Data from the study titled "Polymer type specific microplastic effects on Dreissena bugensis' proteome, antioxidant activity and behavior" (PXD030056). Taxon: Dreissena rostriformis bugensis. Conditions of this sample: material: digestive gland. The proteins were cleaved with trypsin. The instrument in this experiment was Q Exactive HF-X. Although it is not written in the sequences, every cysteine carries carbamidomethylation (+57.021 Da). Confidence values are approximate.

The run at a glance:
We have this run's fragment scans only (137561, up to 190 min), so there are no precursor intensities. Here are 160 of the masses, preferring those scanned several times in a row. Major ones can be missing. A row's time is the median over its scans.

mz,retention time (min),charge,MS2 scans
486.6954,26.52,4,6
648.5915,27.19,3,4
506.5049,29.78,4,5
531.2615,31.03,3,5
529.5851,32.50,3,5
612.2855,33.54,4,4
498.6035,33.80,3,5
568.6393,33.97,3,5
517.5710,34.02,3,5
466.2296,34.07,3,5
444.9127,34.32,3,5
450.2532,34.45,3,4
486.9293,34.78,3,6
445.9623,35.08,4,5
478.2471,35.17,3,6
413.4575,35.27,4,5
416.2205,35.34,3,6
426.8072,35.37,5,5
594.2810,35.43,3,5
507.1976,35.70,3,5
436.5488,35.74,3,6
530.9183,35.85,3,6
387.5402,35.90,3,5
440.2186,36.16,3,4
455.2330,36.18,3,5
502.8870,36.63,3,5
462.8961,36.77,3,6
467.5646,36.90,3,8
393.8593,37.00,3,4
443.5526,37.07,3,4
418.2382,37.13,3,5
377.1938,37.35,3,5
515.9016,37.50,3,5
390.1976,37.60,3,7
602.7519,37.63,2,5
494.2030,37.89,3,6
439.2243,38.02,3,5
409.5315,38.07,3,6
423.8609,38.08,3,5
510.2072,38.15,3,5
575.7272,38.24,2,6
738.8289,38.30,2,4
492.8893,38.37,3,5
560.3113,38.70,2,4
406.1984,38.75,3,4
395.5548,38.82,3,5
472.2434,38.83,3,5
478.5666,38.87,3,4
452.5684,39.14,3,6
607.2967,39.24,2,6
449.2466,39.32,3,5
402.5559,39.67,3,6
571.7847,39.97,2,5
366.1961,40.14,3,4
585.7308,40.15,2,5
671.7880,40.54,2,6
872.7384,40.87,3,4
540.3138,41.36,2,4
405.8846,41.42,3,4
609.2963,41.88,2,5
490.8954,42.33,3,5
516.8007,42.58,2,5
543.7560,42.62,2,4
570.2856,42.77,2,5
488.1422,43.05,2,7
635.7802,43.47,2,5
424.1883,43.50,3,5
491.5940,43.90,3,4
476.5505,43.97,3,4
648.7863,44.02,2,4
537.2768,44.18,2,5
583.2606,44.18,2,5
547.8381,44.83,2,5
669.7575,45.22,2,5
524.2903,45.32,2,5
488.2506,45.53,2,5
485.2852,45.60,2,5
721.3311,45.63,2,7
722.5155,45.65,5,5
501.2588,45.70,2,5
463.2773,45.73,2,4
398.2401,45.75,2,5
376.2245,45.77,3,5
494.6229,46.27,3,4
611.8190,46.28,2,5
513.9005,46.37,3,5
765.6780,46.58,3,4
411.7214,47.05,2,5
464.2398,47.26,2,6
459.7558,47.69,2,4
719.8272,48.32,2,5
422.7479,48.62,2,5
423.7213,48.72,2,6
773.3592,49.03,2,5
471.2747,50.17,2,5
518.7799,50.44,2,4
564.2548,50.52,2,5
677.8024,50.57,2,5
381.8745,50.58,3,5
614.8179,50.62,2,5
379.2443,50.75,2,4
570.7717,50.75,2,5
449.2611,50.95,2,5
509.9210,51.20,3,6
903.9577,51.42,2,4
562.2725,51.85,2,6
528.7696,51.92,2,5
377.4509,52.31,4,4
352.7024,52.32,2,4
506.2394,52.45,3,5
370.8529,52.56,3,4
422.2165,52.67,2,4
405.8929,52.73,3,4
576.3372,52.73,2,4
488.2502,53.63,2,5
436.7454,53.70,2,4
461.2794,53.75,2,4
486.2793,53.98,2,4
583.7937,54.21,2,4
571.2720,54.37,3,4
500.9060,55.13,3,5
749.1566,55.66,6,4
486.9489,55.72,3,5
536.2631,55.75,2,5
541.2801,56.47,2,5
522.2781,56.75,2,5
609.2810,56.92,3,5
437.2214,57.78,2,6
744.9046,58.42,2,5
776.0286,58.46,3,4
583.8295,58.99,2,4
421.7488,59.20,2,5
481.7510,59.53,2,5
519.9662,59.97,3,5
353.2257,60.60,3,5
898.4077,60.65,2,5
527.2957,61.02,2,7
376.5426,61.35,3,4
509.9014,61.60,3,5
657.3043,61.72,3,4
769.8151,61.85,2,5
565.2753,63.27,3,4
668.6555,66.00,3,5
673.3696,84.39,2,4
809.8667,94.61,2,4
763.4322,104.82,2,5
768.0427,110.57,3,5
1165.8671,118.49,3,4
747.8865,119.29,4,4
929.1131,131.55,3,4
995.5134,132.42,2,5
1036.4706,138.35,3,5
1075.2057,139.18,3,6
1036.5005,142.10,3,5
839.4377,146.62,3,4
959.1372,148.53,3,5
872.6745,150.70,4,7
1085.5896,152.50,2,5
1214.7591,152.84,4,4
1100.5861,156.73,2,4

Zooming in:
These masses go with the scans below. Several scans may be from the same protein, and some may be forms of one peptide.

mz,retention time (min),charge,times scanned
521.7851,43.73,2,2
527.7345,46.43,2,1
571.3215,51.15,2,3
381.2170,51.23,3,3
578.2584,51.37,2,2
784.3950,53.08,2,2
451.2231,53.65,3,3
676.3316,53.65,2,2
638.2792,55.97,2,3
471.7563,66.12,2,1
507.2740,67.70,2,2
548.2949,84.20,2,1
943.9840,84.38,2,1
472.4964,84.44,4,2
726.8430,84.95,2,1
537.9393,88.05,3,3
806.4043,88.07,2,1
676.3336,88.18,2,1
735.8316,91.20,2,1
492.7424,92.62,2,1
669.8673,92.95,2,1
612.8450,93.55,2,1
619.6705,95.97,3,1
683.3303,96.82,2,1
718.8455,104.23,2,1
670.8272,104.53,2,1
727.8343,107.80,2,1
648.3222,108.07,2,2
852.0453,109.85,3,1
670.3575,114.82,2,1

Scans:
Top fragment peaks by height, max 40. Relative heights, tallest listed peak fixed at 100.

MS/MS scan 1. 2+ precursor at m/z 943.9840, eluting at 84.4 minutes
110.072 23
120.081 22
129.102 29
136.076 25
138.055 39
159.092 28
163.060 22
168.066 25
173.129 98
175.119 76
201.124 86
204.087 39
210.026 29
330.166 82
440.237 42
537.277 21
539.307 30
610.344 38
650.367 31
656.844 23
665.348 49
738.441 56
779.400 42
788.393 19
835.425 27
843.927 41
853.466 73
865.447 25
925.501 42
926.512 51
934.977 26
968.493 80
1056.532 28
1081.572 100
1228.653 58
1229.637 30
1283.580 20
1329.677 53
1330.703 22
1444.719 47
Marked peaks:
| m/z | ion |
|---|---|
| 1081.572 | y(9) |
| 173.129 | a(2) |
| 201.124 | b(2) |
| 330.166 | b(3) |
| 968.493 | y(8) |
| 175.119 | y(1) |
| 853.466 | y(7) |
| 1228.653 | y(10) |
| 738.441 | y(6) |
| 1329.677 | y(11) |
| 665.348 | y(11)^2+ |
| 1444.719 | y(12) |
| 440.237 | y(3) |
| 779.400 | y(13)^2+ |
| 843.927 | y(14)^2+ |
| 610.344 | y(5) |
| 539.307 | y(4) |
| 934.977 | prec-H2O^2+ |
| 656.844 | y(11)-NH3^2+ |
| 110.072 | H immonium |
| 120.081 | F immonium |
| 788.393 | b(14)^2+ |
First choice: TVELDTFLDDKAVQHR
Confidence in the match: 99%
Lower-ranked matches: none found
From: Actin-modulator (DPMN_005511, A0A9D4MQI3, Dreissena polymorpha)

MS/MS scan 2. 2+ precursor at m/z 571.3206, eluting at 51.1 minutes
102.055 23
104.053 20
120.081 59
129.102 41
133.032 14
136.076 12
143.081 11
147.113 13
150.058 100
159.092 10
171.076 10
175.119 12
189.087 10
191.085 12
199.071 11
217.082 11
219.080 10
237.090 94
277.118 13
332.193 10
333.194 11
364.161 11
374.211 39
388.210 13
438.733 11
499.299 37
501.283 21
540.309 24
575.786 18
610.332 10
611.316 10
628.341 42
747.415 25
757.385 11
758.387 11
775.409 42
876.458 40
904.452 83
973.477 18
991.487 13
Marked peaks:
| m/z | ion |
|---|---|
| 129.102 | y(1)-H2O |
| 102.055 | E immonium |
| 501.283 | y(4) |
| 147.113 | y(1) |
| 333.194 | y(2) |
| 159.092 | W immonium |
First choice: KAAALGEPAWK
Confidence in the match: 90%
Lower-ranked matches: none found
From: Actin-modulator (DPMN_005511, A0A9D4MQI3, Dreissena polymorpha)
Looks chimeric with: KRVDEFESM (2+, m/z 570.77): y(1) 150.058, y(2) 237.090, b(4) 499.299, b(5) 628.341, b(6) 775.409, b(7) 904.452, b(8) 991.487

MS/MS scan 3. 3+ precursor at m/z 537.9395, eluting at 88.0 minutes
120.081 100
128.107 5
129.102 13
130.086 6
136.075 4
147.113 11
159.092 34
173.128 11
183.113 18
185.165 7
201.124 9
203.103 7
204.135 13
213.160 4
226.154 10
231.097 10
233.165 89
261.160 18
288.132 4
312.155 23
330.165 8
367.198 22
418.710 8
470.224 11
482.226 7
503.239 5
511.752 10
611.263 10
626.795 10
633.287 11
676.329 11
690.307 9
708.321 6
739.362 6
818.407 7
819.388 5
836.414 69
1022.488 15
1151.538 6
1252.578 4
Marked peaks:
| m/z | ion |
|---|---|
| 120.081 | F immonium |
| 233.165 | a(2) |
| 836.414 | y(7) |
| 159.092 | W immonium |
| 312.155 | internal VTE-H2O |
| 367.198 | y(3) |
| 261.160 | b(2) |
| 183.113 | internal VT-H2O |
| 1022.488 | y(8) |
| 204.135 | y(2) |
| 129.102 | y(1)-H2O |
| 173.128 | internal VT-CO |
| 470.224 | internal PKED |
| 633.287 | internal PKEDY |
| 147.113 | y(1) |
| 676.329 | y(11)^2+ |
| 511.752 | y(8)^2+ |
| 626.795 | y(10)^2+ |
| 226.154 | internal PK |
| 611.263 | y(5) |
| 231.097 | internal TE |
| 690.307 | internal PKEDYG |
| 201.124 | internal VT |
| 418.710 | y(7)^2+ |
| 330.165 | internal VTE |
| 185.165 | internal IV-CO |
| 482.226 | y(4) |
| 203.103 | internal TE-CO |
| 818.407 | y(7)-H2O |
| 739.362 | y(6) |
| 1151.538 | y(9) |
| 130.086 | y(1)-NH3 |
| 819.388 | y(7)-NH3 |
| 503.239 | y(8)-NH3^2+ |
| 1252.578 | y(10) |
| 136.075 | Y immonium |
| 213.160 | internal IV |
First choice: FIVTEWPKEDYGK
Confidence in the match: 99%
Lower-ranked matches: none found
From: Actin-modulator (DPMN_005511, A0A9D4MQI3, Dreissena polymorpha)

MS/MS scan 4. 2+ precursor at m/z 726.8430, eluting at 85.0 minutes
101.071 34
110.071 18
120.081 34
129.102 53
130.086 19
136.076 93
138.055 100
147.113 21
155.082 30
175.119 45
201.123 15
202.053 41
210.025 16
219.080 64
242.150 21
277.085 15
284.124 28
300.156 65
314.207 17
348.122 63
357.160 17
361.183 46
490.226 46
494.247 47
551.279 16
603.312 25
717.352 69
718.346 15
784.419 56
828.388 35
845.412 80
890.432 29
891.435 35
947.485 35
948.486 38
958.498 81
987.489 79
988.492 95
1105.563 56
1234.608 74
Marked peaks:
| m/z | ion |
|---|---|
| 958.498 | y(8) |
| 845.412 | y(7) |
| 1234.608 | y(10) |
| 717.352 | y(6) |
| 300.156 | internal IEG |
| 219.080 | b(2) |
| 348.122 | b(3) |
| 1105.563 | y(9) |
| 361.183 | y(3) |
| 490.226 | y(4) |
| 175.119 | y(1) |
| 828.388 | y(7)-NH3 |
| 101.071 | Q immonium |
| 120.081 | F immonium |
| 155.082 | b(2)-CH4SO |
| 284.124 | b(3)-CH4SO |
| 603.312 | y(5) |
| 242.150 | internal LQ |
| 277.085 | internal M(+15.99)E |
First choice: AM(+15.99)EFLQNIEGER
Confidence in the match: 99%
Lower-ranked matches: none found
From: Actin-modulator (DPMN_005511, A0A9D4MQI3, Dreissena polymorpha)
Looks chimeric with: KVNVEVDYIQPPNQGFAEK (3+, m/z 725.71): y(1) 147.113, y(5) 551.279, b(7) 784.419, y(8) 890.432, b(8) 947.485, y(9) 987.489

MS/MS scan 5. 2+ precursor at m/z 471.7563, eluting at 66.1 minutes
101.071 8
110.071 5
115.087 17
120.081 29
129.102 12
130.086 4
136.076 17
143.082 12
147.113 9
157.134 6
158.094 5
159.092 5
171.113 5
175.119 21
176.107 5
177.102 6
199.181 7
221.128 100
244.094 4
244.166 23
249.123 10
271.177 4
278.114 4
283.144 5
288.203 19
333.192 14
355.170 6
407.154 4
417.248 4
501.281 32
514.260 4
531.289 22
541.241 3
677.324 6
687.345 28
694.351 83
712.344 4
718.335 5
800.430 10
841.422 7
Against scan 2, this peptide measures about 199.13 Da lighter. Shared peaks include scan 2's y(1), y(2) and y(4).
Marked peaks:
| m/z | ion |
|---|---|
| 501.281 | y(4) |
| 687.345 | y(6) |
| 115.087 | a(2) |
| 333.192 | y(2) |
| 129.102 | y(1)-H2O |
| 143.082 | b(2) |
| 800.430 | y(7) |
| 147.113 | y(1) |
| 159.092 | W immonium |
| 130.086 | y(1)-NH3 |
First choice: AALGEPAWK
Confidence in the match: 99%
Lower-ranked matches: none found
From: Actin-modulator (DPMN_005511, A0A9D4MQI3, Dreissena polymorpha)

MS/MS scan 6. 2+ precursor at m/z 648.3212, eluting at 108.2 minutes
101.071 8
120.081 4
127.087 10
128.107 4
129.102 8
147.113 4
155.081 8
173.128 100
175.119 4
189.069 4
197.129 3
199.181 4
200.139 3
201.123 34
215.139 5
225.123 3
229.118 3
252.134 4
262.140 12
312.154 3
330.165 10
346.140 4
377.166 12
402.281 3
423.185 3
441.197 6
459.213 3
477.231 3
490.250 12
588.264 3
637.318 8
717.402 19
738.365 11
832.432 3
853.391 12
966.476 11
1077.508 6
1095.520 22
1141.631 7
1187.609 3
Compared with scan 1, the neutral mass is about 591.33 Da lighter. The peaks in common include that scan's b(2) and b(3). Shifted by that mass: scan 1's y(6) to 147.113 (y(1) here), y(7) to 262.140 (y(2) here), y(8) to 377.166 (y(3) here), y(9) to 490.250 (y(4) here), y(10) to 637.318 (y(5) here).
Marked peaks:
| m/z | ion |
|---|---|
| 173.128 | a(2) |
| 201.123 | b(2) |
| 1095.520 | y(9) |
| 853.391 | y(7) |
| 262.140 | y(2) |
| 377.166 | y(3) |
| 490.250 | y(4) |
| 966.476 | y(8) |
| 738.365 | y(6) |
| 330.165 | b(3) |
| 637.318 | y(5) |
| 129.102 | y(1)-H2O |
| 1077.508 | y(9)-H2O |
| 147.113 | y(1) |
| 120.081 | F immonium |
| 477.231 | internal LDTF |
| 229.118 | internal VE |
| 312.154 | b(3)-H2O |
First choice: TVELDTFLDDK
Confidence in the match: 99%
Lower-ranked matches: none found
From: Actin-modulator (DPMN_005511, A0A9D4MQI3, Dreissena polymorpha)

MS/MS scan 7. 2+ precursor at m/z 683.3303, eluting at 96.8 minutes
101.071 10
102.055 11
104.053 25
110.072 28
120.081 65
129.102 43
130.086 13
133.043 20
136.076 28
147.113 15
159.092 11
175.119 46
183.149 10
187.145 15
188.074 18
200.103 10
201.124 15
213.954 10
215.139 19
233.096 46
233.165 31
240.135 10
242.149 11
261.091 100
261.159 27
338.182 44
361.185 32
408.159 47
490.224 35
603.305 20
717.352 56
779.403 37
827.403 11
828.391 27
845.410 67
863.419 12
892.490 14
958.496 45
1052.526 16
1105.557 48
Relative to scan 4, this peptide measures about 87.03 Da lighter. Shared peaks include scan 4's y(1), y(3), y(4), y(5), y(6), y(7), y(8) and y(9). Moved by the same mass: scan 4's b(3) to 261.091 (b(2) here).
Marked peaks:
| m/z | ion |
|---|---|
| 261.091 | b(2) |
| 845.410 | y(7) |
| 120.081 | F immonium |
| 717.352 | y(6) |
| 1105.557 | y(9) |
| 408.159 | b(3) |
| 233.096 | a(2) |
| 175.119 | y(1) |
| 958.496 | y(8) |
| 490.224 | y(4) |
| 361.185 | y(3) |
| 233.165 | internal FL-CO |
| 261.159 | internal FL |
| 828.391 | y(7)-NH3 |
| 104.053 | M immonium |
| 603.305 | y(5) |
| 242.149 | internal LQ |
| 827.403 | y(7)-H2O |
| 102.055 | E immonium |
| 101.071 | Q immonium |
First choice: MEFLQNIEGER
Confidence in the match: 99%
Lower-ranked matches: none found
From: Actin-modulator (DPMN_005511, A0A9D4MQI3, Dreissena polymorpha)

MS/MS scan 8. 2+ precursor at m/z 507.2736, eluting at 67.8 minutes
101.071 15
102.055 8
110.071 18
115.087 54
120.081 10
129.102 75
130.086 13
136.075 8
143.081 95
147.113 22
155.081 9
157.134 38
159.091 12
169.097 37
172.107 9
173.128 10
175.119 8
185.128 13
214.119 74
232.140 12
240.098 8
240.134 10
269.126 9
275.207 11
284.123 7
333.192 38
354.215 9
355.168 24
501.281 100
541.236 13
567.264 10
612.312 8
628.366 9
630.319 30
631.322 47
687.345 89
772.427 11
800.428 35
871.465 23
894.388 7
Relative to scan 5, the neutral mass is about 71.03 Da heavier. Recurring here: scan 5's b(2), y(1), y(2), y(4), y(6) and y(7).
Marked peaks:
| m/z | ion |
|---|---|
| 501.281 | y(4) |
| 143.081 | b(2) |
| 687.345 | y(6) |
| 129.102 | y(1)-H2O |
| 214.119 | b(3) |
| 115.087 | a(2) |
| 157.134 | internal AL-CO |
| 333.192 | y(2) |
| 169.097 | internal PA |
| 800.428 | y(7) |
| 630.319 | y(5) |
| 871.465 | y(8) |
| 147.113 | y(1) |
| 130.086 | y(1)-NH3 |
| 185.128 | internal AL |
| 159.091 | W immonium |
| 612.312 | y(5)-H2O |
| 102.055 | E immonium |
| 284.123 | internal GEP |
First choice: AAALGEPAWK
Confidence in the match: 99%
Lower-ranked matches: none found
From: Actin-modulator (DPMN_005511, A0A9D4MQI3, Dreissena polymorpha)

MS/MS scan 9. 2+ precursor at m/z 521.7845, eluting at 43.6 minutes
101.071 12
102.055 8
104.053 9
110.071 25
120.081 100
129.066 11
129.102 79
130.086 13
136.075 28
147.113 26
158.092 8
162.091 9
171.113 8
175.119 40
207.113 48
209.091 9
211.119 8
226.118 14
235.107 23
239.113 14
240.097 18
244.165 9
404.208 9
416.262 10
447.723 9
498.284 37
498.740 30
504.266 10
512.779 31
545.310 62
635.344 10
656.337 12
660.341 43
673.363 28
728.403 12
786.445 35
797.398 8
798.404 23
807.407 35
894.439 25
Marked peaks:
| m/z | ion |
|---|---|
| 545.310 | y(4) |
| 175.119 | y(1) |
| 786.445 | y(6) |
| 512.779 | prec-H2O^2+ |
| 673.363 | y(5) |
| 240.097 | b(2)-NH3 |
| 239.113 | b(2)-H2O |
| 101.071 | a(1) |
| 656.337 | y(5)-NH3 |
| 416.262 | y(3) |
| 158.092 | y(1)-NH3 |
| 102.055 | E immonium |
First choice: QQLQEQLR
Confidence in the match: 99%
Lower-ranked matches: none found
From: Intersectin 1 (SH3 domain protein) (DPMN_052598, A0A9D4HPG9, Dreissena polymorpha)

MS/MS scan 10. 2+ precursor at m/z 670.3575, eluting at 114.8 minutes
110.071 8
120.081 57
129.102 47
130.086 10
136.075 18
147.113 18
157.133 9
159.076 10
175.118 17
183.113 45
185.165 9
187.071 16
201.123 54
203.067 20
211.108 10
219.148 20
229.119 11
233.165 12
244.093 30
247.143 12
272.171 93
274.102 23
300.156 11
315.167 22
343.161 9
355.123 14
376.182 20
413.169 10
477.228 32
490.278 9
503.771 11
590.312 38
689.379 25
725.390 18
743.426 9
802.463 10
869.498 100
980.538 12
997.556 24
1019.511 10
Marked peaks:
| m/z | ion |
|---|---|
| 869.498 | y(7) |
| 244.093 | b(3) |
| 997.556 | y(8) |
| 315.167 | a(4) |
| 175.118 | y(1) |
| 187.071 | b(2) |
| 980.538 | y(8)-NH3 |
| 159.076 | a(2) |
| 343.161 | b(4) |
First choice: N(+0.98)AGVQPGLQIWR
Confidence in the match: 80%
Lower-ranked matches: none found
From: Actin-modulator (DPMN_005511, A0A9D4MQI3, Dreissena polymorpha), if the peptide is right

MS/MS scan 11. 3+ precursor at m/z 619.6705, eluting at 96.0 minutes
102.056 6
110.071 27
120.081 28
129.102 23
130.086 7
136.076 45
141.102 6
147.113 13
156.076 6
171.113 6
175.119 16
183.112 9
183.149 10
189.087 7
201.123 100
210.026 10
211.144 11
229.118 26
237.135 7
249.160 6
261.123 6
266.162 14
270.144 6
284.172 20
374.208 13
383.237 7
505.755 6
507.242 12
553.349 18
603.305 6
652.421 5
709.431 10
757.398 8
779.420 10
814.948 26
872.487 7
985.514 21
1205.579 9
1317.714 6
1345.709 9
Marked peaks:
| m/z | ion |
|---|---|
| 201.123 | a(2) |
| 136.076 | Y immonium |
| 120.081 | F immonium |
| 110.071 | H immonium |
| 229.118 | b(2) |
| 814.948 | y(15)^2+ |
| 129.102 | y(1)-H2O |
| 985.514 | b(9) |
| 284.172 | y(2) |
| 553.349 | y(5) |
| 266.162 | y(2)-H2O |
| 147.113 | y(1) |
| 211.144 | internal PI |
| 779.420 | y(14)^2+ |
| 183.149 | internal PI-CO |
| 709.431 | y(7) |
| 1205.579 | b(11) |
| 383.237 | y(3) |
| 130.086 | y(1)-NH3 |
| 237.135 | internal VH |
| 872.487 | y(8) |
| 171.113 | internal IG |
| 603.305 | b(11)^2+ |
| 652.421 | y(6) |
First choice: DLAFRPIGDYGVAVVHK
Confidence in the match: 99%
Lower-ranked matches: none found
From: Uncharacterized protein (DPMN_029236, A0A9D4LYC8, Dreissena polymorpha)

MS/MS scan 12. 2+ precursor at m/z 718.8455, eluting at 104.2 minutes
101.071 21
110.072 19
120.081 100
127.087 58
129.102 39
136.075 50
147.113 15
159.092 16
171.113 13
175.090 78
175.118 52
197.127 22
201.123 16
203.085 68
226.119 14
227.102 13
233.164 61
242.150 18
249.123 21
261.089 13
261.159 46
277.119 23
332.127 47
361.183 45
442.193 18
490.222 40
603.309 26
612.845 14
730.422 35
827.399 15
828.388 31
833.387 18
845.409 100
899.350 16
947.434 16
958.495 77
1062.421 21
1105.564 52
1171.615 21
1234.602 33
Against scan 4, the neutral mass is about 15.99 Da lighter. The peaks in common include that scan's y(1), y(3), y(4), y(5), y(7), y(8), y(9) and y(10). Shifted by that mass: scan 4's b(2) to 203.085, b(3) to 332.127.
Marked peaks:
| m/z | ion |
|---|---|
| 845.409 | y(7) |
| 120.081 | F immonium |
| 175.090 | a(2) |
| 958.495 | y(8) |
| 203.085 | b(2) |
| 233.164 | internal FL-CO |
| 1105.564 | y(9) |
| 175.118 | y(1) |
| 332.127 | b(3) |
| 261.159 | internal FL |
| 361.183 | y(3) |
| 490.222 | y(4) |
| 1234.602 | y(10) |
| 828.388 | y(7)-NH3 |
| 603.309 | y(5) |
| 277.119 | internal EF |
| 101.071 | Q immonium |
| 249.123 | internal EF-CO |
| 242.150 | internal LQ |
| 827.399 | y(7)-H2O |
| 261.089 | internal ME |
First choice: AMEFLQNIEGER
Confidence in the match: 99%
Lower-ranked matches: none found
From: Actin-modulator (DPMN_005511, A0A9D4MQI3, Dreissena polymorpha)

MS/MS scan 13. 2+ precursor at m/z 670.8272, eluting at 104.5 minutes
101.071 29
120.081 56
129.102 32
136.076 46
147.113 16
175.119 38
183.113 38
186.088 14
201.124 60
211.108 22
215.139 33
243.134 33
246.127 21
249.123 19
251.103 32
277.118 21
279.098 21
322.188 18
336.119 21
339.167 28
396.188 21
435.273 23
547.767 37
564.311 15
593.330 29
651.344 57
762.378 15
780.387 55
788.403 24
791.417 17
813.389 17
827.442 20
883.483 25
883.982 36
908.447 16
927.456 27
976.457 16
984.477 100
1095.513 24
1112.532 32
Marked peaks:
| m/z | ion |
|---|---|
| 984.477 | y(8) |
| 201.124 | a(2) |
| 651.344 | y(5) |
| 120.081 | F immonium |
| 780.387 | y(6) |
| 175.119 | y(1) |
| 547.767 | y(9)-H2O^2+ |
| 215.139 | internal EL-CO |
| 243.134 | internal EL |
| 1112.532 | y(9) |
| 101.071 | Q immonium |
| 339.167 | b(3)-H2O |
| 927.456 | y(7) |
| 1095.513 | y(9)-NH3 |
| 435.273 | y(3) |
| 211.108 | b(2)-H2O |
| 396.188 | b(4)-H2O |
| 277.118 | internal FE |
| 249.123 | internal FE-CO |
| 322.188 | y(2) |
| 564.311 | y(4) |
| 762.378 | y(6)-H2O |
| 186.088 | internal QG |
First choice: EVQGFESELFR
Confidence in the match: 99%
Lower-ranked matches: none found
From: Actin-modulator (DPMN_005511, A0A9D4MQI3, Dreissena polymorpha)

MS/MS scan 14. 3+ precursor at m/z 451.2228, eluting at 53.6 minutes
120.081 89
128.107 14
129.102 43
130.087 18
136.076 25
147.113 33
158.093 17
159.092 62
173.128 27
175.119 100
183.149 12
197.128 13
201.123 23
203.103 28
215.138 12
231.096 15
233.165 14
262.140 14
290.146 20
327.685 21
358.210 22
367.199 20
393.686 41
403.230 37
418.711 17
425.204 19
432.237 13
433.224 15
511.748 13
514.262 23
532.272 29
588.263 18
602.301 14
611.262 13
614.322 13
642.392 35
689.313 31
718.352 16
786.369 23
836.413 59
Against scan 3, the neutral mass is about 260.15 Da lighter. Shared peaks include scan 3's y(1), y(3), y(5), y(7), y(7)^2+ and y(8)^2+.
Marked peaks:
| m/z | ion |
|---|---|
| 159.092 | W immonium |
| 836.413 | y(7) |
| 129.102 | y(1)-H2O |
| 147.113 | y(1) |
| 173.128 | a(2) |
| 136.076 | Y immonium |
| 201.123 | b(2) |
| 367.199 | y(3) |
| 130.087 | y(1)-NH3 |
| 418.711 | y(7)^2+ |
| 511.748 | y(8)^2+ |
| 611.262 | y(5) |
First choice: VTEWPKEDYGK
Confidence in the match: 99%
Lower-ranked matches: none found
From: Actin-modulator (DPMN_005511, A0A9D4MQI3, Dreissena polymorpha)

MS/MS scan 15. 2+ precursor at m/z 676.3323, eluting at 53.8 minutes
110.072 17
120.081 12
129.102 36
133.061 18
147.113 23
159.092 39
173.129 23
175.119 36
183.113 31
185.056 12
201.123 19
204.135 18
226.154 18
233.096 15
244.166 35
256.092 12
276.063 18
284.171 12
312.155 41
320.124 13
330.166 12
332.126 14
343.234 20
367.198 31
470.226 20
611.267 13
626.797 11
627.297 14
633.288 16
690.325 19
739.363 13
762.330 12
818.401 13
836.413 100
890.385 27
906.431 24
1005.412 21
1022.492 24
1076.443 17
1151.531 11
The same neutral mass as scan 14, in a different charge state and at about the same time. Shared peaks include that scan's b(2), y(1), y(3), y(5) and y(7).
Marked peaks:
| m/z | ion |
|---|---|
| 836.413 | y(7) |
| 312.155 | b(3)-H2O |
| 159.092 | W immonium |
| 129.102 | y(1)-H2O |
| 183.113 | b(2)-H2O |
| 367.198 | y(3) |
| 1022.492 | y(8) |
| 173.129 | a(2) |
| 147.113 | y(1) |
| 470.226 | internal PKED |
| 201.123 | b(2) |
| 204.135 | y(2) |
| 226.154 | internal PK |
| 633.288 | internal PKEDY |
| 627.297 | y(10)^2+ M+1 |
| 611.267 | y(5) |
| 818.401 | y(7)-H2O |
| 739.363 | y(6) |
| 330.166 | b(3) |
| 1151.531 | y(9) |
| 626.797 | y(10)^2+ |
First choice: VTEWPKEDYGK
Confidence in the match: 99%
Lower-ranked matches: none found
From: Actin-modulator (DPMN_005511, A0A9D4MQI3, Dreissena polymorpha)

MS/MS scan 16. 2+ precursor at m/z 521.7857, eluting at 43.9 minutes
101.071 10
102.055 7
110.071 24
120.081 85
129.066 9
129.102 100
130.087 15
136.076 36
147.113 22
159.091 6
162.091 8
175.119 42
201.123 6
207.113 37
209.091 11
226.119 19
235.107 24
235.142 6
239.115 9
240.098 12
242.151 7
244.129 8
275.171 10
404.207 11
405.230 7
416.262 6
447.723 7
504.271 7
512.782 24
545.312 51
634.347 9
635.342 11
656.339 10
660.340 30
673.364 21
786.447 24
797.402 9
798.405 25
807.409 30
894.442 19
The same precursor as scan 9 and at about the same time. Recurring here: scan 9's y(1), y(3), y(5) and y(6).
Marked peaks:
| m/z | ion |
|---|---|
| 175.119 | y(1) |
| 512.782 | prec-H2O^2+ |
| 786.447 | y(6) |
| 673.364 | y(5) |
| 240.098 | b(2)-NH3 |
| 101.071 | a(1) |
| 656.339 | y(5)-NH3 |
| 239.115 | b(2)-H2O |
| 102.055 | E immonium |
| 416.262 | y(3) |
First choice: QQLQEQLR
Confidence in the match: 99%
Lower-ranked matches: none found
From: Intersectin 1 (SH3 domain protein) (DPMN_052598, A0A9D4HPG9, Dreissena polymorpha)

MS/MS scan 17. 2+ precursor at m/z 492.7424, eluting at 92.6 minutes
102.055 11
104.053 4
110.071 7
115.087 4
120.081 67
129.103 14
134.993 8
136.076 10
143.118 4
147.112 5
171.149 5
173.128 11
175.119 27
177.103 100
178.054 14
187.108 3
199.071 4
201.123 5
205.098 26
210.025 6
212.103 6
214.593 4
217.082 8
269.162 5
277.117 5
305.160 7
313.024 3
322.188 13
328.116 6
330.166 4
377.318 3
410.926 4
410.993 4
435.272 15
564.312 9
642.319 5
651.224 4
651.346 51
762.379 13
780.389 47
Relative to scan 13, this peptide measures about 356.17 Da lighter. The peaks in common include that scan's y(1), y(2), y(3), y(4), y(5) and y(6).
Marked peaks:
| m/z | ion |
|---|---|
| 177.103 | a(2) |
| 120.081 | F immonium |
| 651.346 | y(5) |
| 780.389 | y(6) |
| 175.119 | y(1) |
| 205.098 | b(2) |
| 435.272 | y(3) |
| 322.188 | y(2) |
| 762.379 | y(6)-H2O |
| 102.055 | E immonium |
| 564.312 | y(4) |
| 217.082 | internal ES |
| 305.160 | y(2)-NH3 |
| 277.117 | internal FE |
| 330.166 | internal SEL |
| 199.071 | internal ES-H2O |
First choice: GFESELFR
Confidence in the match: 99%
Lower-ranked matches: none found
From: Actin-modulator (DPMN_005511, A0A9D4MQI3, Dreissena polymorpha)

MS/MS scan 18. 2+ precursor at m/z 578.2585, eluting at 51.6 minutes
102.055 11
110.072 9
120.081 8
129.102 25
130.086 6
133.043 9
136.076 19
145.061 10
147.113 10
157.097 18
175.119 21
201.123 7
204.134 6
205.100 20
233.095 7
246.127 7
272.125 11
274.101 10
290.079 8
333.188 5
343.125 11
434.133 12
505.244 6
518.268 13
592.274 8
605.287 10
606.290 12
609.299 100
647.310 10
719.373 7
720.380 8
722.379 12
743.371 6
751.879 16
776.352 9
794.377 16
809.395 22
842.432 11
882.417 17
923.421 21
Marked peaks:
| m/z | ion |
|---|---|
| 609.299 | y(5) |
| 923.421 | y(9) |
| 175.119 | y(1) |
| 205.100 | a(2) |
| 794.377 | y(8) |
| 102.055 | E immonium |
| 592.274 | y(5)-NH3 |
| 120.081 | F immonium |
| 233.095 | b(2) |
First choice: TMEGGAETGFR
Confidence in the match: 75%
Lower-ranked matches: none found
From: Actin-modulator (DPMN_005511, A0A9D4MQI3, Dreissena polymorpha), if the peptide is right

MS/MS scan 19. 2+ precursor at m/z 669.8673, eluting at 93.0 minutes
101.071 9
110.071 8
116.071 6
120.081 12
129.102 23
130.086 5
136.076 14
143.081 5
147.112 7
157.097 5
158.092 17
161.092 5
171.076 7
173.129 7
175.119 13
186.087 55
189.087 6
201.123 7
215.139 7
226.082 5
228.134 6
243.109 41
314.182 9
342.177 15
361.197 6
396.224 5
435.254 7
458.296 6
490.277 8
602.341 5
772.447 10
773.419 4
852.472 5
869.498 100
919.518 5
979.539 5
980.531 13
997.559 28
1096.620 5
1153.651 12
Marked peaks:
| m/z | ion |
|---|---|
| 869.498 | y(7) |
| 186.087 | b(2) |
| 243.109 | b(3) |
| 997.559 | y(8) |
| 129.102 | internal GV-CO |
| 158.092 | a(2) |
| 342.177 | b(4) |
| 980.531 | y(8)-NH3 |
| 175.119 | y(1) |
| 1153.651 | y(10) |
| 772.447 | y(6) |
| 101.071 | Q immonium |
| 314.182 | a(4) |
| 435.254 | y(7)^2+ |
| 361.197 | y(2) |
| 228.134 | internal VQ |
| 602.341 | y(4) |
| 226.082 | b(3)-NH3 |
| 396.224 | internal QPGL |
| 852.472 | y(7)-NH3 |
| 157.097 | internal GV |
| 1096.620 | y(9) |
First choice: NAGVQPGLQIWR
Confidence in the match: 99%
Lower-ranked matches: none found
From: Actin-modulator (DPMN_005511, A0A9D4MQI3, Dreissena polymorpha)

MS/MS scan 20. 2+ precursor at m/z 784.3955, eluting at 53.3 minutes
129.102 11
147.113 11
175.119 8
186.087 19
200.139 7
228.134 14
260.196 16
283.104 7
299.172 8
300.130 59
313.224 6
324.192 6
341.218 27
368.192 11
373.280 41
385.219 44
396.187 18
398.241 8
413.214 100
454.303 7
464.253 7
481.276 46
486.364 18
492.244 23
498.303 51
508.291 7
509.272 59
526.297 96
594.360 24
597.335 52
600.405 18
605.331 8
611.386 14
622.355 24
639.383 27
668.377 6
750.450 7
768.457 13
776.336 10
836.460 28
Marked peaks:
| m/z | ion |
|---|---|
| 597.335 | y(5) |
| 385.219 | y(3)-H2O |
| 836.460 | y(8) |
| 147.113 | y(1) |
| 129.102 | y(1)-H2O |
| 668.377 | y(6) |
First choice: AGSFGPSQPAAPPQQK
Confidence in the match: 75%
Lower-ranked matches: none found
From: Intersectin 1 (SH3 domain protein) (DPMN_052598, A0A9D4HPG9, Dreissena polymorpha), if the peptide is right

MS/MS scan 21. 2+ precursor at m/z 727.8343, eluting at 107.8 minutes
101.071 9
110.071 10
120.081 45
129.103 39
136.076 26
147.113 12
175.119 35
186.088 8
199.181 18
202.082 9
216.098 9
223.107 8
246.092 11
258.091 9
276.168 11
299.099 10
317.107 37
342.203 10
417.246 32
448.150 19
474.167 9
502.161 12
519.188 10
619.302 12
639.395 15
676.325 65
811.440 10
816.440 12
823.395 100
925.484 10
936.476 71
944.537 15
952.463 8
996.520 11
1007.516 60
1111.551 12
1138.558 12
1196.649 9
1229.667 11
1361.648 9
Marked peaks:
| m/z | ion |
|---|---|
| 823.395 | y(7) |
| 936.476 | y(8) |
| 676.325 | y(6) |
| 1007.516 | y(9) |
| 120.081 | F immonium |
| 317.107 | b(3) |
| 175.119 | y(1) |
| 417.246 | y(3) |
| 448.150 | b(4) |
| 502.161 | b(5)-NH3 |
| 1138.558 | y(10) |
| 619.302 | y(5) |
| 246.092 | internal NM |
| 519.188 | b(5) |
| 299.099 | b(3)-H2O |
| 202.082 | internal SN |
First choice: DSNMALFGSDLER
Confidence in the match: 99%
Lower-ranked matches: none found
From: Actin-modulator (DPMN_005511, A0A9D4MQI3, Dreissena polymorpha)

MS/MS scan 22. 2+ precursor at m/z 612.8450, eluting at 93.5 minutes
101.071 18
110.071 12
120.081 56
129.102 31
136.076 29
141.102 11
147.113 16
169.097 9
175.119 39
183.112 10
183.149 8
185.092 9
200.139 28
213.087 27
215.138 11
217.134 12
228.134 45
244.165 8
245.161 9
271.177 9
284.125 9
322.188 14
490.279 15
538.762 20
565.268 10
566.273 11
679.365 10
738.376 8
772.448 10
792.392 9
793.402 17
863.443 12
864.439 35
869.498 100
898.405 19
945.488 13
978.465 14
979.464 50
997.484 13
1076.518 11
Relative to scan 19, the neutral mass is about 114.04 Da lighter. The peaks in common include scan 19's y(1), y(6) and y(7). Shifted by that mass: scan 19's b(4) to 228.134 (b(3) here).
Marked peaks:
| m/z | ion |
|---|---|
| 869.498 | y(7) |
| 228.134 | b(3) |
| 175.119 | y(1) |
| 200.139 | a(3) |
| 101.071 | a(2) |
| 772.448 | y(6) |
First choice: AGVQPGLQIWR
Confidence in the match: 70%
Lower-ranked matches: none found
From: Actin-modulator (DPMN_005511, A0A9D4MQI3, Dreissena polymorpha), if the peptide is right

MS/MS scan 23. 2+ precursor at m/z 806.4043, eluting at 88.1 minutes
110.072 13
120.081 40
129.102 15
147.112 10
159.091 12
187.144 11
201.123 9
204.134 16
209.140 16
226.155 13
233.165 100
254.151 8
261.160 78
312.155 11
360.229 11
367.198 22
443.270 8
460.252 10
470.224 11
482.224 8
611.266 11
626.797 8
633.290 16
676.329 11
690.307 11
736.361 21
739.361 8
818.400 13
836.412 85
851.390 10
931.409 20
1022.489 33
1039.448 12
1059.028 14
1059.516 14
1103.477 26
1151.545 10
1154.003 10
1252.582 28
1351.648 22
The same neutral mass as scan 3, at another charge and at about the same time. Shared peaks include scan 3's y(5), y(6), y(7), y(8), y(9), y(10), y(10)^2+ and y(11)^2+.
Marked peaks:
| m/z | ion |
|---|---|
| 233.165 | a(2) |
| 836.412 | y(7) |
| 261.160 | b(2) |
| 120.081 | F immonium |
| 1022.489 | y(8) |
| 1252.582 | y(10) |
| 1351.648 | y(11) |
| 367.198 | y(3) |
| 633.290 | internal PKEDY |
| 204.134 | y(2) |
| 129.102 | y(1)-H2O |
| 226.155 | internal PK |
| 818.400 | y(7)-H2O |
| 159.091 | W immonium |
| 690.307 | internal PKEDYG |
| 611.266 | y(5) |
| 360.229 | b(3) |
| 470.224 | internal PKED |
| 676.329 | y(11)^2+ |
| 147.112 | y(1) |
| 1151.545 | y(9) |
| 201.123 | internal VT |
| 626.797 | y(10)^2+ |
| 739.361 | y(6) |
| 482.224 | y(4) |
| 443.270 | b(4)-H2O |
First choice: FIVTEWPKEDYGK
Confidence in the match: 99%
Lower-ranked matches: none found
From: Actin-modulator (DPMN_005511, A0A9D4MQI3, Dreissena polymorpha)

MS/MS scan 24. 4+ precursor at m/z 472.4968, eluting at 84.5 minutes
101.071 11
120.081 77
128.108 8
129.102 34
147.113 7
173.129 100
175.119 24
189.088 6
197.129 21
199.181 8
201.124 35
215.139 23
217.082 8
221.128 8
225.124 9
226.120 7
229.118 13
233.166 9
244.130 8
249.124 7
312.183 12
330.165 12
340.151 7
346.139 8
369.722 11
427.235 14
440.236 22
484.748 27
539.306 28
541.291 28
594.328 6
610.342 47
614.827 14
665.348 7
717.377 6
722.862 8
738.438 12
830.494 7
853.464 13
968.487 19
Same neutral mass as scan 1, at another charge and at about the same time. Shared peaks include that scan's y(1), y(3), y(4), y(5), y(6), y(7), y(8) and y(11)^2+.
Marked peaks:
| m/z | ion |
|---|---|
| 173.129 | a(2) |
| 120.081 | F immonium |
| 610.342 | y(5) |
| 201.124 | b(2) |
| 541.291 | y(9)^2+ |
| 539.306 | y(4) |
| 484.748 | y(8)^2+ |
| 175.119 | y(1) |
| 440.236 | y(3) |
| 968.487 | y(8) |
| 427.235 | y(7)^2+ |
| 614.827 | y(10)^2+ |
| 229.118 | internal VE |
| 853.464 | y(7) |
| 330.165 | b(3) |
| 738.438 | y(6) |
| 101.071 | Q immonium |
| 369.722 | y(6)^2+ |
| 221.128 | internal TF-CO |
| 217.082 | internal DT |
| 722.862 | y(12)^2+ |
| 244.130 | internal DK |
| 665.348 | y(11)^2+ |
| 249.124 | internal TF |
| 189.088 | internal DT-CO |
First choice: TVELDTFLDDKAVQHR
Confidence in the match: 99%
Lower-ranked matches: none found
From: Actin-modulator (DPMN_005511, A0A9D4MQI3, Dreissena polymorpha)

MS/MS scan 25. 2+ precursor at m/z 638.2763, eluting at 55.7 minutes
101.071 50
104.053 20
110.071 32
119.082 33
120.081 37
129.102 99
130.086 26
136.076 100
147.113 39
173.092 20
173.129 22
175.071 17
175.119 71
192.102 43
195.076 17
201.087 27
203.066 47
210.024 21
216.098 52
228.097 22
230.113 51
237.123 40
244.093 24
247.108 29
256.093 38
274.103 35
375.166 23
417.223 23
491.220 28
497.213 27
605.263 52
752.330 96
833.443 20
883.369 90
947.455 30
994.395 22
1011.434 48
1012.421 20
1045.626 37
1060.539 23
Marked peaks:
| m/z | ion |
|---|---|
| 136.076 | Y immonium |
| 752.330 | y(6) |
| 883.369 | y(7) |
| 175.119 | y(1) |
| 605.263 | y(5) |
| 230.113 | internal TQ |
| 101.071 | Q immonium |
| 1011.434 | y(8) |
| 237.123 | a(2) |
| 120.081 | F immonium |
| 247.108 | b(2)-H2O |
| 491.220 | y(4) |
| 497.213 | y(8)-H2O^2+ |
| 375.166 | b(3)-H2O |
| 994.395 | y(8)-NH3 |
| 104.053 | M immonium |
First choice: YTQMFNSNDR
Confidence in the match: 99%
Lower-ranked matches: none found
From: Intersectin 1 (SH3 domain protein) (DPMN_052598, A0A9D4HPG9, Dreissena polymorpha)

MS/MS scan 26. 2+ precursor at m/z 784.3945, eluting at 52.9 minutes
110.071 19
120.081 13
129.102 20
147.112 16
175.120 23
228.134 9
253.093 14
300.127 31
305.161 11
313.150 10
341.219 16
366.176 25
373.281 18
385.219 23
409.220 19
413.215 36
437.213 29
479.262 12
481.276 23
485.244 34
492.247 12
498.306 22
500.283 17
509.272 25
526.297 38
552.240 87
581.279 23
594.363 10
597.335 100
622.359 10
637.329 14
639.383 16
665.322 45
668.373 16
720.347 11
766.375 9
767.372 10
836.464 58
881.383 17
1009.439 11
Marked peaks:
| m/z | ion |
|---|---|
| 597.335 | y(5) |
| 836.464 | y(8) |
| 385.219 | y(3)-H2O |
| 129.102 | y(1)-H2O |
| 500.283 | y(4) |
| 668.373 | y(6) |
| 147.112 | y(1) |
| 120.081 | F immonium |
| 313.150 | internal PSQ |
First choice: AGSFGPSQPAAPPQQK
Confidence in the match: 90%
Lower-ranked matches: none found
From: Intersectin 1 (SH3 domain protein) (DPMN_052598, A0A9D4HPG9, Dreissena polymorpha)

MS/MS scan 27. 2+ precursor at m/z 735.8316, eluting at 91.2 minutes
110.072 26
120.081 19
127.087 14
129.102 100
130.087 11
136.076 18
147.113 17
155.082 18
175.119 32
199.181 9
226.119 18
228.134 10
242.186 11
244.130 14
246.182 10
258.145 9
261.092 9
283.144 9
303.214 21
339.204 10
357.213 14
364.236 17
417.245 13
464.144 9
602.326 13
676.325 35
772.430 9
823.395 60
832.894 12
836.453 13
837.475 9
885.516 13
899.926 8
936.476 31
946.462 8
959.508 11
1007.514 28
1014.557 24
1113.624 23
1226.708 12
Compared with scan 21, this peptide measures about 15.99 Da heavier. Recurring here: scan 21's y(1), y(3), y(6), y(7), y(8) and y(9). Shifted by that mass: scan 21's b(4) to 464.144.
Marked peaks:
| m/z | ion |
|---|---|
| 823.395 | y(7) |
| 676.325 | y(6) |
| 175.119 | y(1) |
| 936.476 | y(8) |
| 1007.514 | y(9) |
| 120.081 | F immonium |
| 417.245 | y(3) |
| 464.144 | b(4) |
First choice: DSNM(+15.99)ALFGSDLER
Confidence in the match: 99%
Lower-ranked matches: none found
From: Actin-modulator (DPMN_005511, A0A9D4MQI3, Dreissena polymorpha)
Looks chimeric with: DKLVELQENLIR (2+, m/z 735.42): b(2) 244.130, b(3) 357.213, y(6) 772.430, y(7) 885.516, y(8) 1014.557, y(9) 1113.624, y(10) 1226.708

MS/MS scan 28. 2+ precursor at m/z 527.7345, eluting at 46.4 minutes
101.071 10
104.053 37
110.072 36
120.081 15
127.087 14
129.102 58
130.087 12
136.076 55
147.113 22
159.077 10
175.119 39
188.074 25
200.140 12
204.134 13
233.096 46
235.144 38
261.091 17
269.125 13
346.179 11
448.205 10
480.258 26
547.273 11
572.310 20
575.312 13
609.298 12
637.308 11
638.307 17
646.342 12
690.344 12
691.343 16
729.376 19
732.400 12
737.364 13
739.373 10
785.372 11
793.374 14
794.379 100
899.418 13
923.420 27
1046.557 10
Marked peaks:
| m/z | ion |
|---|---|
| 794.379 | y(8) |
| 233.096 | a(2) |
| 175.119 | y(1) |
| 104.053 | M immonium |
| 923.420 | y(9) |
| 480.258 | y(4) |
| 261.091 | b(2) |
| 120.081 | F immonium |
| 737.364 | y(7) |
| 609.298 | y(5) |
First choice: MEGGAETGFR
Confidence in the match: 99%
Lower-ranked matches: none found
From: Actin-modulator (DPMN_005511, A0A9D4MQI3, Dreissena polymorpha)

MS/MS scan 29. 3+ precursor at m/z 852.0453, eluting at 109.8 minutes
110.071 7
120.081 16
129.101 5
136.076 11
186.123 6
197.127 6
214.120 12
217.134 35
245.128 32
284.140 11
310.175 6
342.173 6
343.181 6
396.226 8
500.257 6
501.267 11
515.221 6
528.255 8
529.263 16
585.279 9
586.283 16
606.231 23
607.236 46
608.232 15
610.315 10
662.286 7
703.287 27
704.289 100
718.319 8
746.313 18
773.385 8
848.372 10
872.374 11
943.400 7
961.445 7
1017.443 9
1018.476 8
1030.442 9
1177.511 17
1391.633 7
Marked peaks:
| m/z | ion |
|---|---|
| 120.081 | F immonium |
| 136.076 | Y immonium |
| 610.315 | y(6) |
| 848.372 | b(6) |
| 1017.443 | y(9) |
| 773.385 | y(7) |
| 1018.476 | b(8) |
| 662.286 | b(5) |
| 961.445 | b(7) |
| 110.071 | H immonium |
| 515.221 | b(4) |
| 310.175 | y(2) |
| 129.101 | y(1)-H2O |
First choice: YDVHFWIGSESSQDEYGTAAYK via the M+1 peak
Confidence in the match: 90%
Lower-ranked matches: none found
From: Actin-modulator (DPMN_005511, A0A9D4MQI3, Dreissena polymorpha)

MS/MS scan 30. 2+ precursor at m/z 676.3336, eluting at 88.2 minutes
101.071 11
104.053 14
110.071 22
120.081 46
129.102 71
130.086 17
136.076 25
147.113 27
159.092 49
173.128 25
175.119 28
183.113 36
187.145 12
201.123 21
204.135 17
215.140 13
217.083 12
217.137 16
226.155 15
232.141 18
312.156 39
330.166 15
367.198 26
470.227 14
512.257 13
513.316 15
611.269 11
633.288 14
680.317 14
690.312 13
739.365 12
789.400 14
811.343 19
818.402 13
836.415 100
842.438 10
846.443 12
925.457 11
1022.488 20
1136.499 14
The same precursor as scan 15, but 34 min later. The peaks in common include that scan's b(3), y(1), y(2), y(3), y(5), y(6), y(7) and y(8).
Marked peaks:
| m/z | ion |
|---|---|
| 836.415 | y(7) |
| 129.102 | y(1)-H2O |
| 159.092 | W immonium |
| 312.156 | b(3)-H2O |
| 183.113 | b(2)-H2O |
| 147.113 | y(1) |
| 367.198 | y(3) |
| 173.128 | a(2) |
| 136.076 | Y immonium |
| 201.123 | b(2) |
| 1022.488 | y(8) |
| 130.086 | y(1)-NH3 |
| 204.135 | y(2) |
| 226.155 | internal PK |
| 330.166 | b(3) |
| 633.288 | internal PKEDY |
| 470.227 | internal PKED |
| 818.402 | y(7)-H2O |
| 690.312 | internal PKEDYG |
| 739.365 | y(6) |
| 611.269 | y(5) |
First choice: VTEWPKEDYGK
Confidence in the match: 90%
Lower-ranked matches: none found
From: Actin-modulator (DPMN_005511, A0A9D4MQI3, Dreissena polymorpha)

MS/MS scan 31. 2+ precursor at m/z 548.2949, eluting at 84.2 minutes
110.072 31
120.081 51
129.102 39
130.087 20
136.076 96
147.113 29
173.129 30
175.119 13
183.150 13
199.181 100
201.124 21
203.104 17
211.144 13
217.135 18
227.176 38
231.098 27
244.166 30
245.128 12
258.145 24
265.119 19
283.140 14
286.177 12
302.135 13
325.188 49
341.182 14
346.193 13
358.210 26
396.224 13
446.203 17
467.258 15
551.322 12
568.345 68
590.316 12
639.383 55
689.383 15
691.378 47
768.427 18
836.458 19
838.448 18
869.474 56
Marked peaks:
| m/z | ion |
|---|---|
| 136.076 | Y immonium |
| 120.081 | F immonium |
| 691.378 | y(6) |
| 129.102 | y(1)-H2O |
| 147.113 | y(1) |
| 258.145 | b(3) |
| 130.087 | y(1)-NH3 |
| 838.448 | y(7) |
| 446.203 | internal PANY |
| 283.140 | internal PAN |
| 346.193 | y(6)^2+ |
First choice: SGIFPANYVK
Confidence in the match: 90%
Lower-ranked matches: none found
From: Intersectin 1 (SH3 domain protein) (DPMN_052598, A0A9D4HPG9, Dreissena polymorpha)

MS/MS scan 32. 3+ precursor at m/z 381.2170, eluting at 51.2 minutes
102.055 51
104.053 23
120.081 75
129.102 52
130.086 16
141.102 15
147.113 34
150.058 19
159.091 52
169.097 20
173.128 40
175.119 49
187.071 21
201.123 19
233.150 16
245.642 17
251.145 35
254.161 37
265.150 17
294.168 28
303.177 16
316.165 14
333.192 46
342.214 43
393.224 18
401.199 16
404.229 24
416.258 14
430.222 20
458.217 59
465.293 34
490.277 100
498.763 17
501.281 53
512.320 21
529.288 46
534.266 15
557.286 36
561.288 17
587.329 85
The same neutral mass as scan 2, at another charge and at about the same time. The peaks in common include that scan's y(1), y(2) and y(4).
Marked peaks:
| m/z | ion |
|---|---|
| 501.281 | y(4) |
| 129.102 | y(1)-H2O |
| 159.091 | W immonium |
| 102.055 | E immonium |
| 333.192 | y(2) |
| 342.214 | b(4) |
| 251.145 | y(4)^2+ |
| 147.113 | y(1) |
| 404.229 | y(3) |
| 512.320 | b(6) |
| 498.763 | y(10)-NH3^2+ |
| 130.086 | y(1)-NH3 |
| 316.165 | y(2)-NH3 |
First choice: KAAALGEPAWK
Confidence in the match: 99%
Lower-ranked matches: none found
From: Actin-modulator (DPMN_005511, A0A9D4MQI3, Dreissena polymorpha)

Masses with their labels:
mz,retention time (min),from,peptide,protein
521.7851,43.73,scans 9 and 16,QQLQEQLR,Intersectin 1 (SH3 domain protein) (A0A9D4HPG9)
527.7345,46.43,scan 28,MEGGAETGFR,Actin-modulator (A0A9D4MQI3)
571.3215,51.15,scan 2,KAAALGEPAWK,Actin-modulator (A0A9D4MQI3)
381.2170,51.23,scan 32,KAAALGEPAWK,Actin-modulator (A0A9D4MQI3)
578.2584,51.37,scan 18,TMEGGAETGFR (uncertain),"Actin-modulator (A0A9D4MQI3), if the peptide is right"
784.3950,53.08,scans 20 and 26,AGSFGPSQPAAPPQQK,Intersectin 1 (SH3 domain protein) (A0A9D4HPG9)
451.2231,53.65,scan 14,VTEWPKEDYGK,Actin-modulator (A0A9D4MQI3)
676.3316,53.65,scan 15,VTEWPKEDYGK,Actin-modulator (A0A9D4MQI3)
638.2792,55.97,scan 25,YTQMFNSNDR,Intersectin 1 (SH3 domain protein) (A0A9D4HPG9)
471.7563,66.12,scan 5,AALGEPAWK,Actin-modulator (A0A9D4MQI3)
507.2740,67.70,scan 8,AAALGEPAWK,Actin-modulator (A0A9D4MQI3)
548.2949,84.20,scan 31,SGIFPANYVK,Intersectin 1 (SH3 domain protein) (A0A9D4HPG9)
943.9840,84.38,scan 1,TVELDTFLDDKAVQHR,Actin-modulator (A0A9D4MQI3)
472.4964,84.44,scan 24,TVELDTFLDDKAVQHR,Actin-modulator (A0A9D4MQI3)
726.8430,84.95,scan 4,AM(+15.99)EFLQNIEGER,Actin-modulator (A0A9D4MQI3)
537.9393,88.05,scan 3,FIVTEWPKEDYGK,Actin-modulator (A0A9D4MQI3)
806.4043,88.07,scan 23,FIVTEWPKEDYGK,Actin-modulator (A0A9D4MQI3)
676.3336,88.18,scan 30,VTEWPKEDYGK,Actin-modulator (A0A9D4MQI3)
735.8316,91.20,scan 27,DSNM(+15.99)ALFGSDLER,Actin-modulator (A0A9D4MQI3)
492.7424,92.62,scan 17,GFESELFR,Actin-modulator (A0A9D4MQI3)
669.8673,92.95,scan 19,NAGVQPGLQIWR,Actin-modulator (A0A9D4MQI3)
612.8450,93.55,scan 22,AGVQPGLQIWR (uncertain),"Actin-modulator (A0A9D4MQI3), if the peptide is right"
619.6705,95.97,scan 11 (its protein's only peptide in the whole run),DLAFRPIGDYGVAVVHK,Uncharacterized protein (A0A9D4LYC8) (rests on one peptide)
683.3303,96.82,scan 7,MEFLQNIEGER,Actin-modulator (A0A9D4MQI3)
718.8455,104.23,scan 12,AMEFLQNIEGER,Actin-modulator (A0A9D4MQI3)
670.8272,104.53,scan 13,EVQGFESELFR,Actin-modulator (A0A9D4MQI3)
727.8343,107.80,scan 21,DSNMALFGSDLER,Actin-modulator (A0A9D4MQI3)
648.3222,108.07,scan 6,TVELDTFLDDK,Actin-modulator (A0A9D4MQI3)
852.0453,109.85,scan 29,YDVHFWIGSESSQDEYGTAAYK via the M+1 peak,Actin-modulator (A0A9D4MQI3)
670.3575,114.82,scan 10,N(+0.98)AGVQPGLQIWR (uncertain),"Actin-modulator (A0A9D4MQI3), if the peptide is right"

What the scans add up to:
- Scans 1, 2, 3, 4, 5, 6, 7, 8, 12, 13, 14, 15, 17, 19, 21, 23, 24, 27, 28, 29, 30 and 32: 15 peptides of Actin-modulator (DPMN_005511, A0A9D4MQI3, Dreissena polymorpha). These scans cover residues 76-88, 92-114, 118-130, 153-201, 210-219 and 282-293 of its 427 residues. Scans 10, 18 and 22 may belong here too.
- Scans 9, 16, 25, 26 and 31: 4 peptides of Intersectin 1 (SH3 domain protein) (DPMN_052598, A0A9D4HPG9, Dreissena polymorpha). These scans cover residues 35-44, 120-135, 193-200 and 817-826 of its 1547 residues. Scan 20 may belong here too.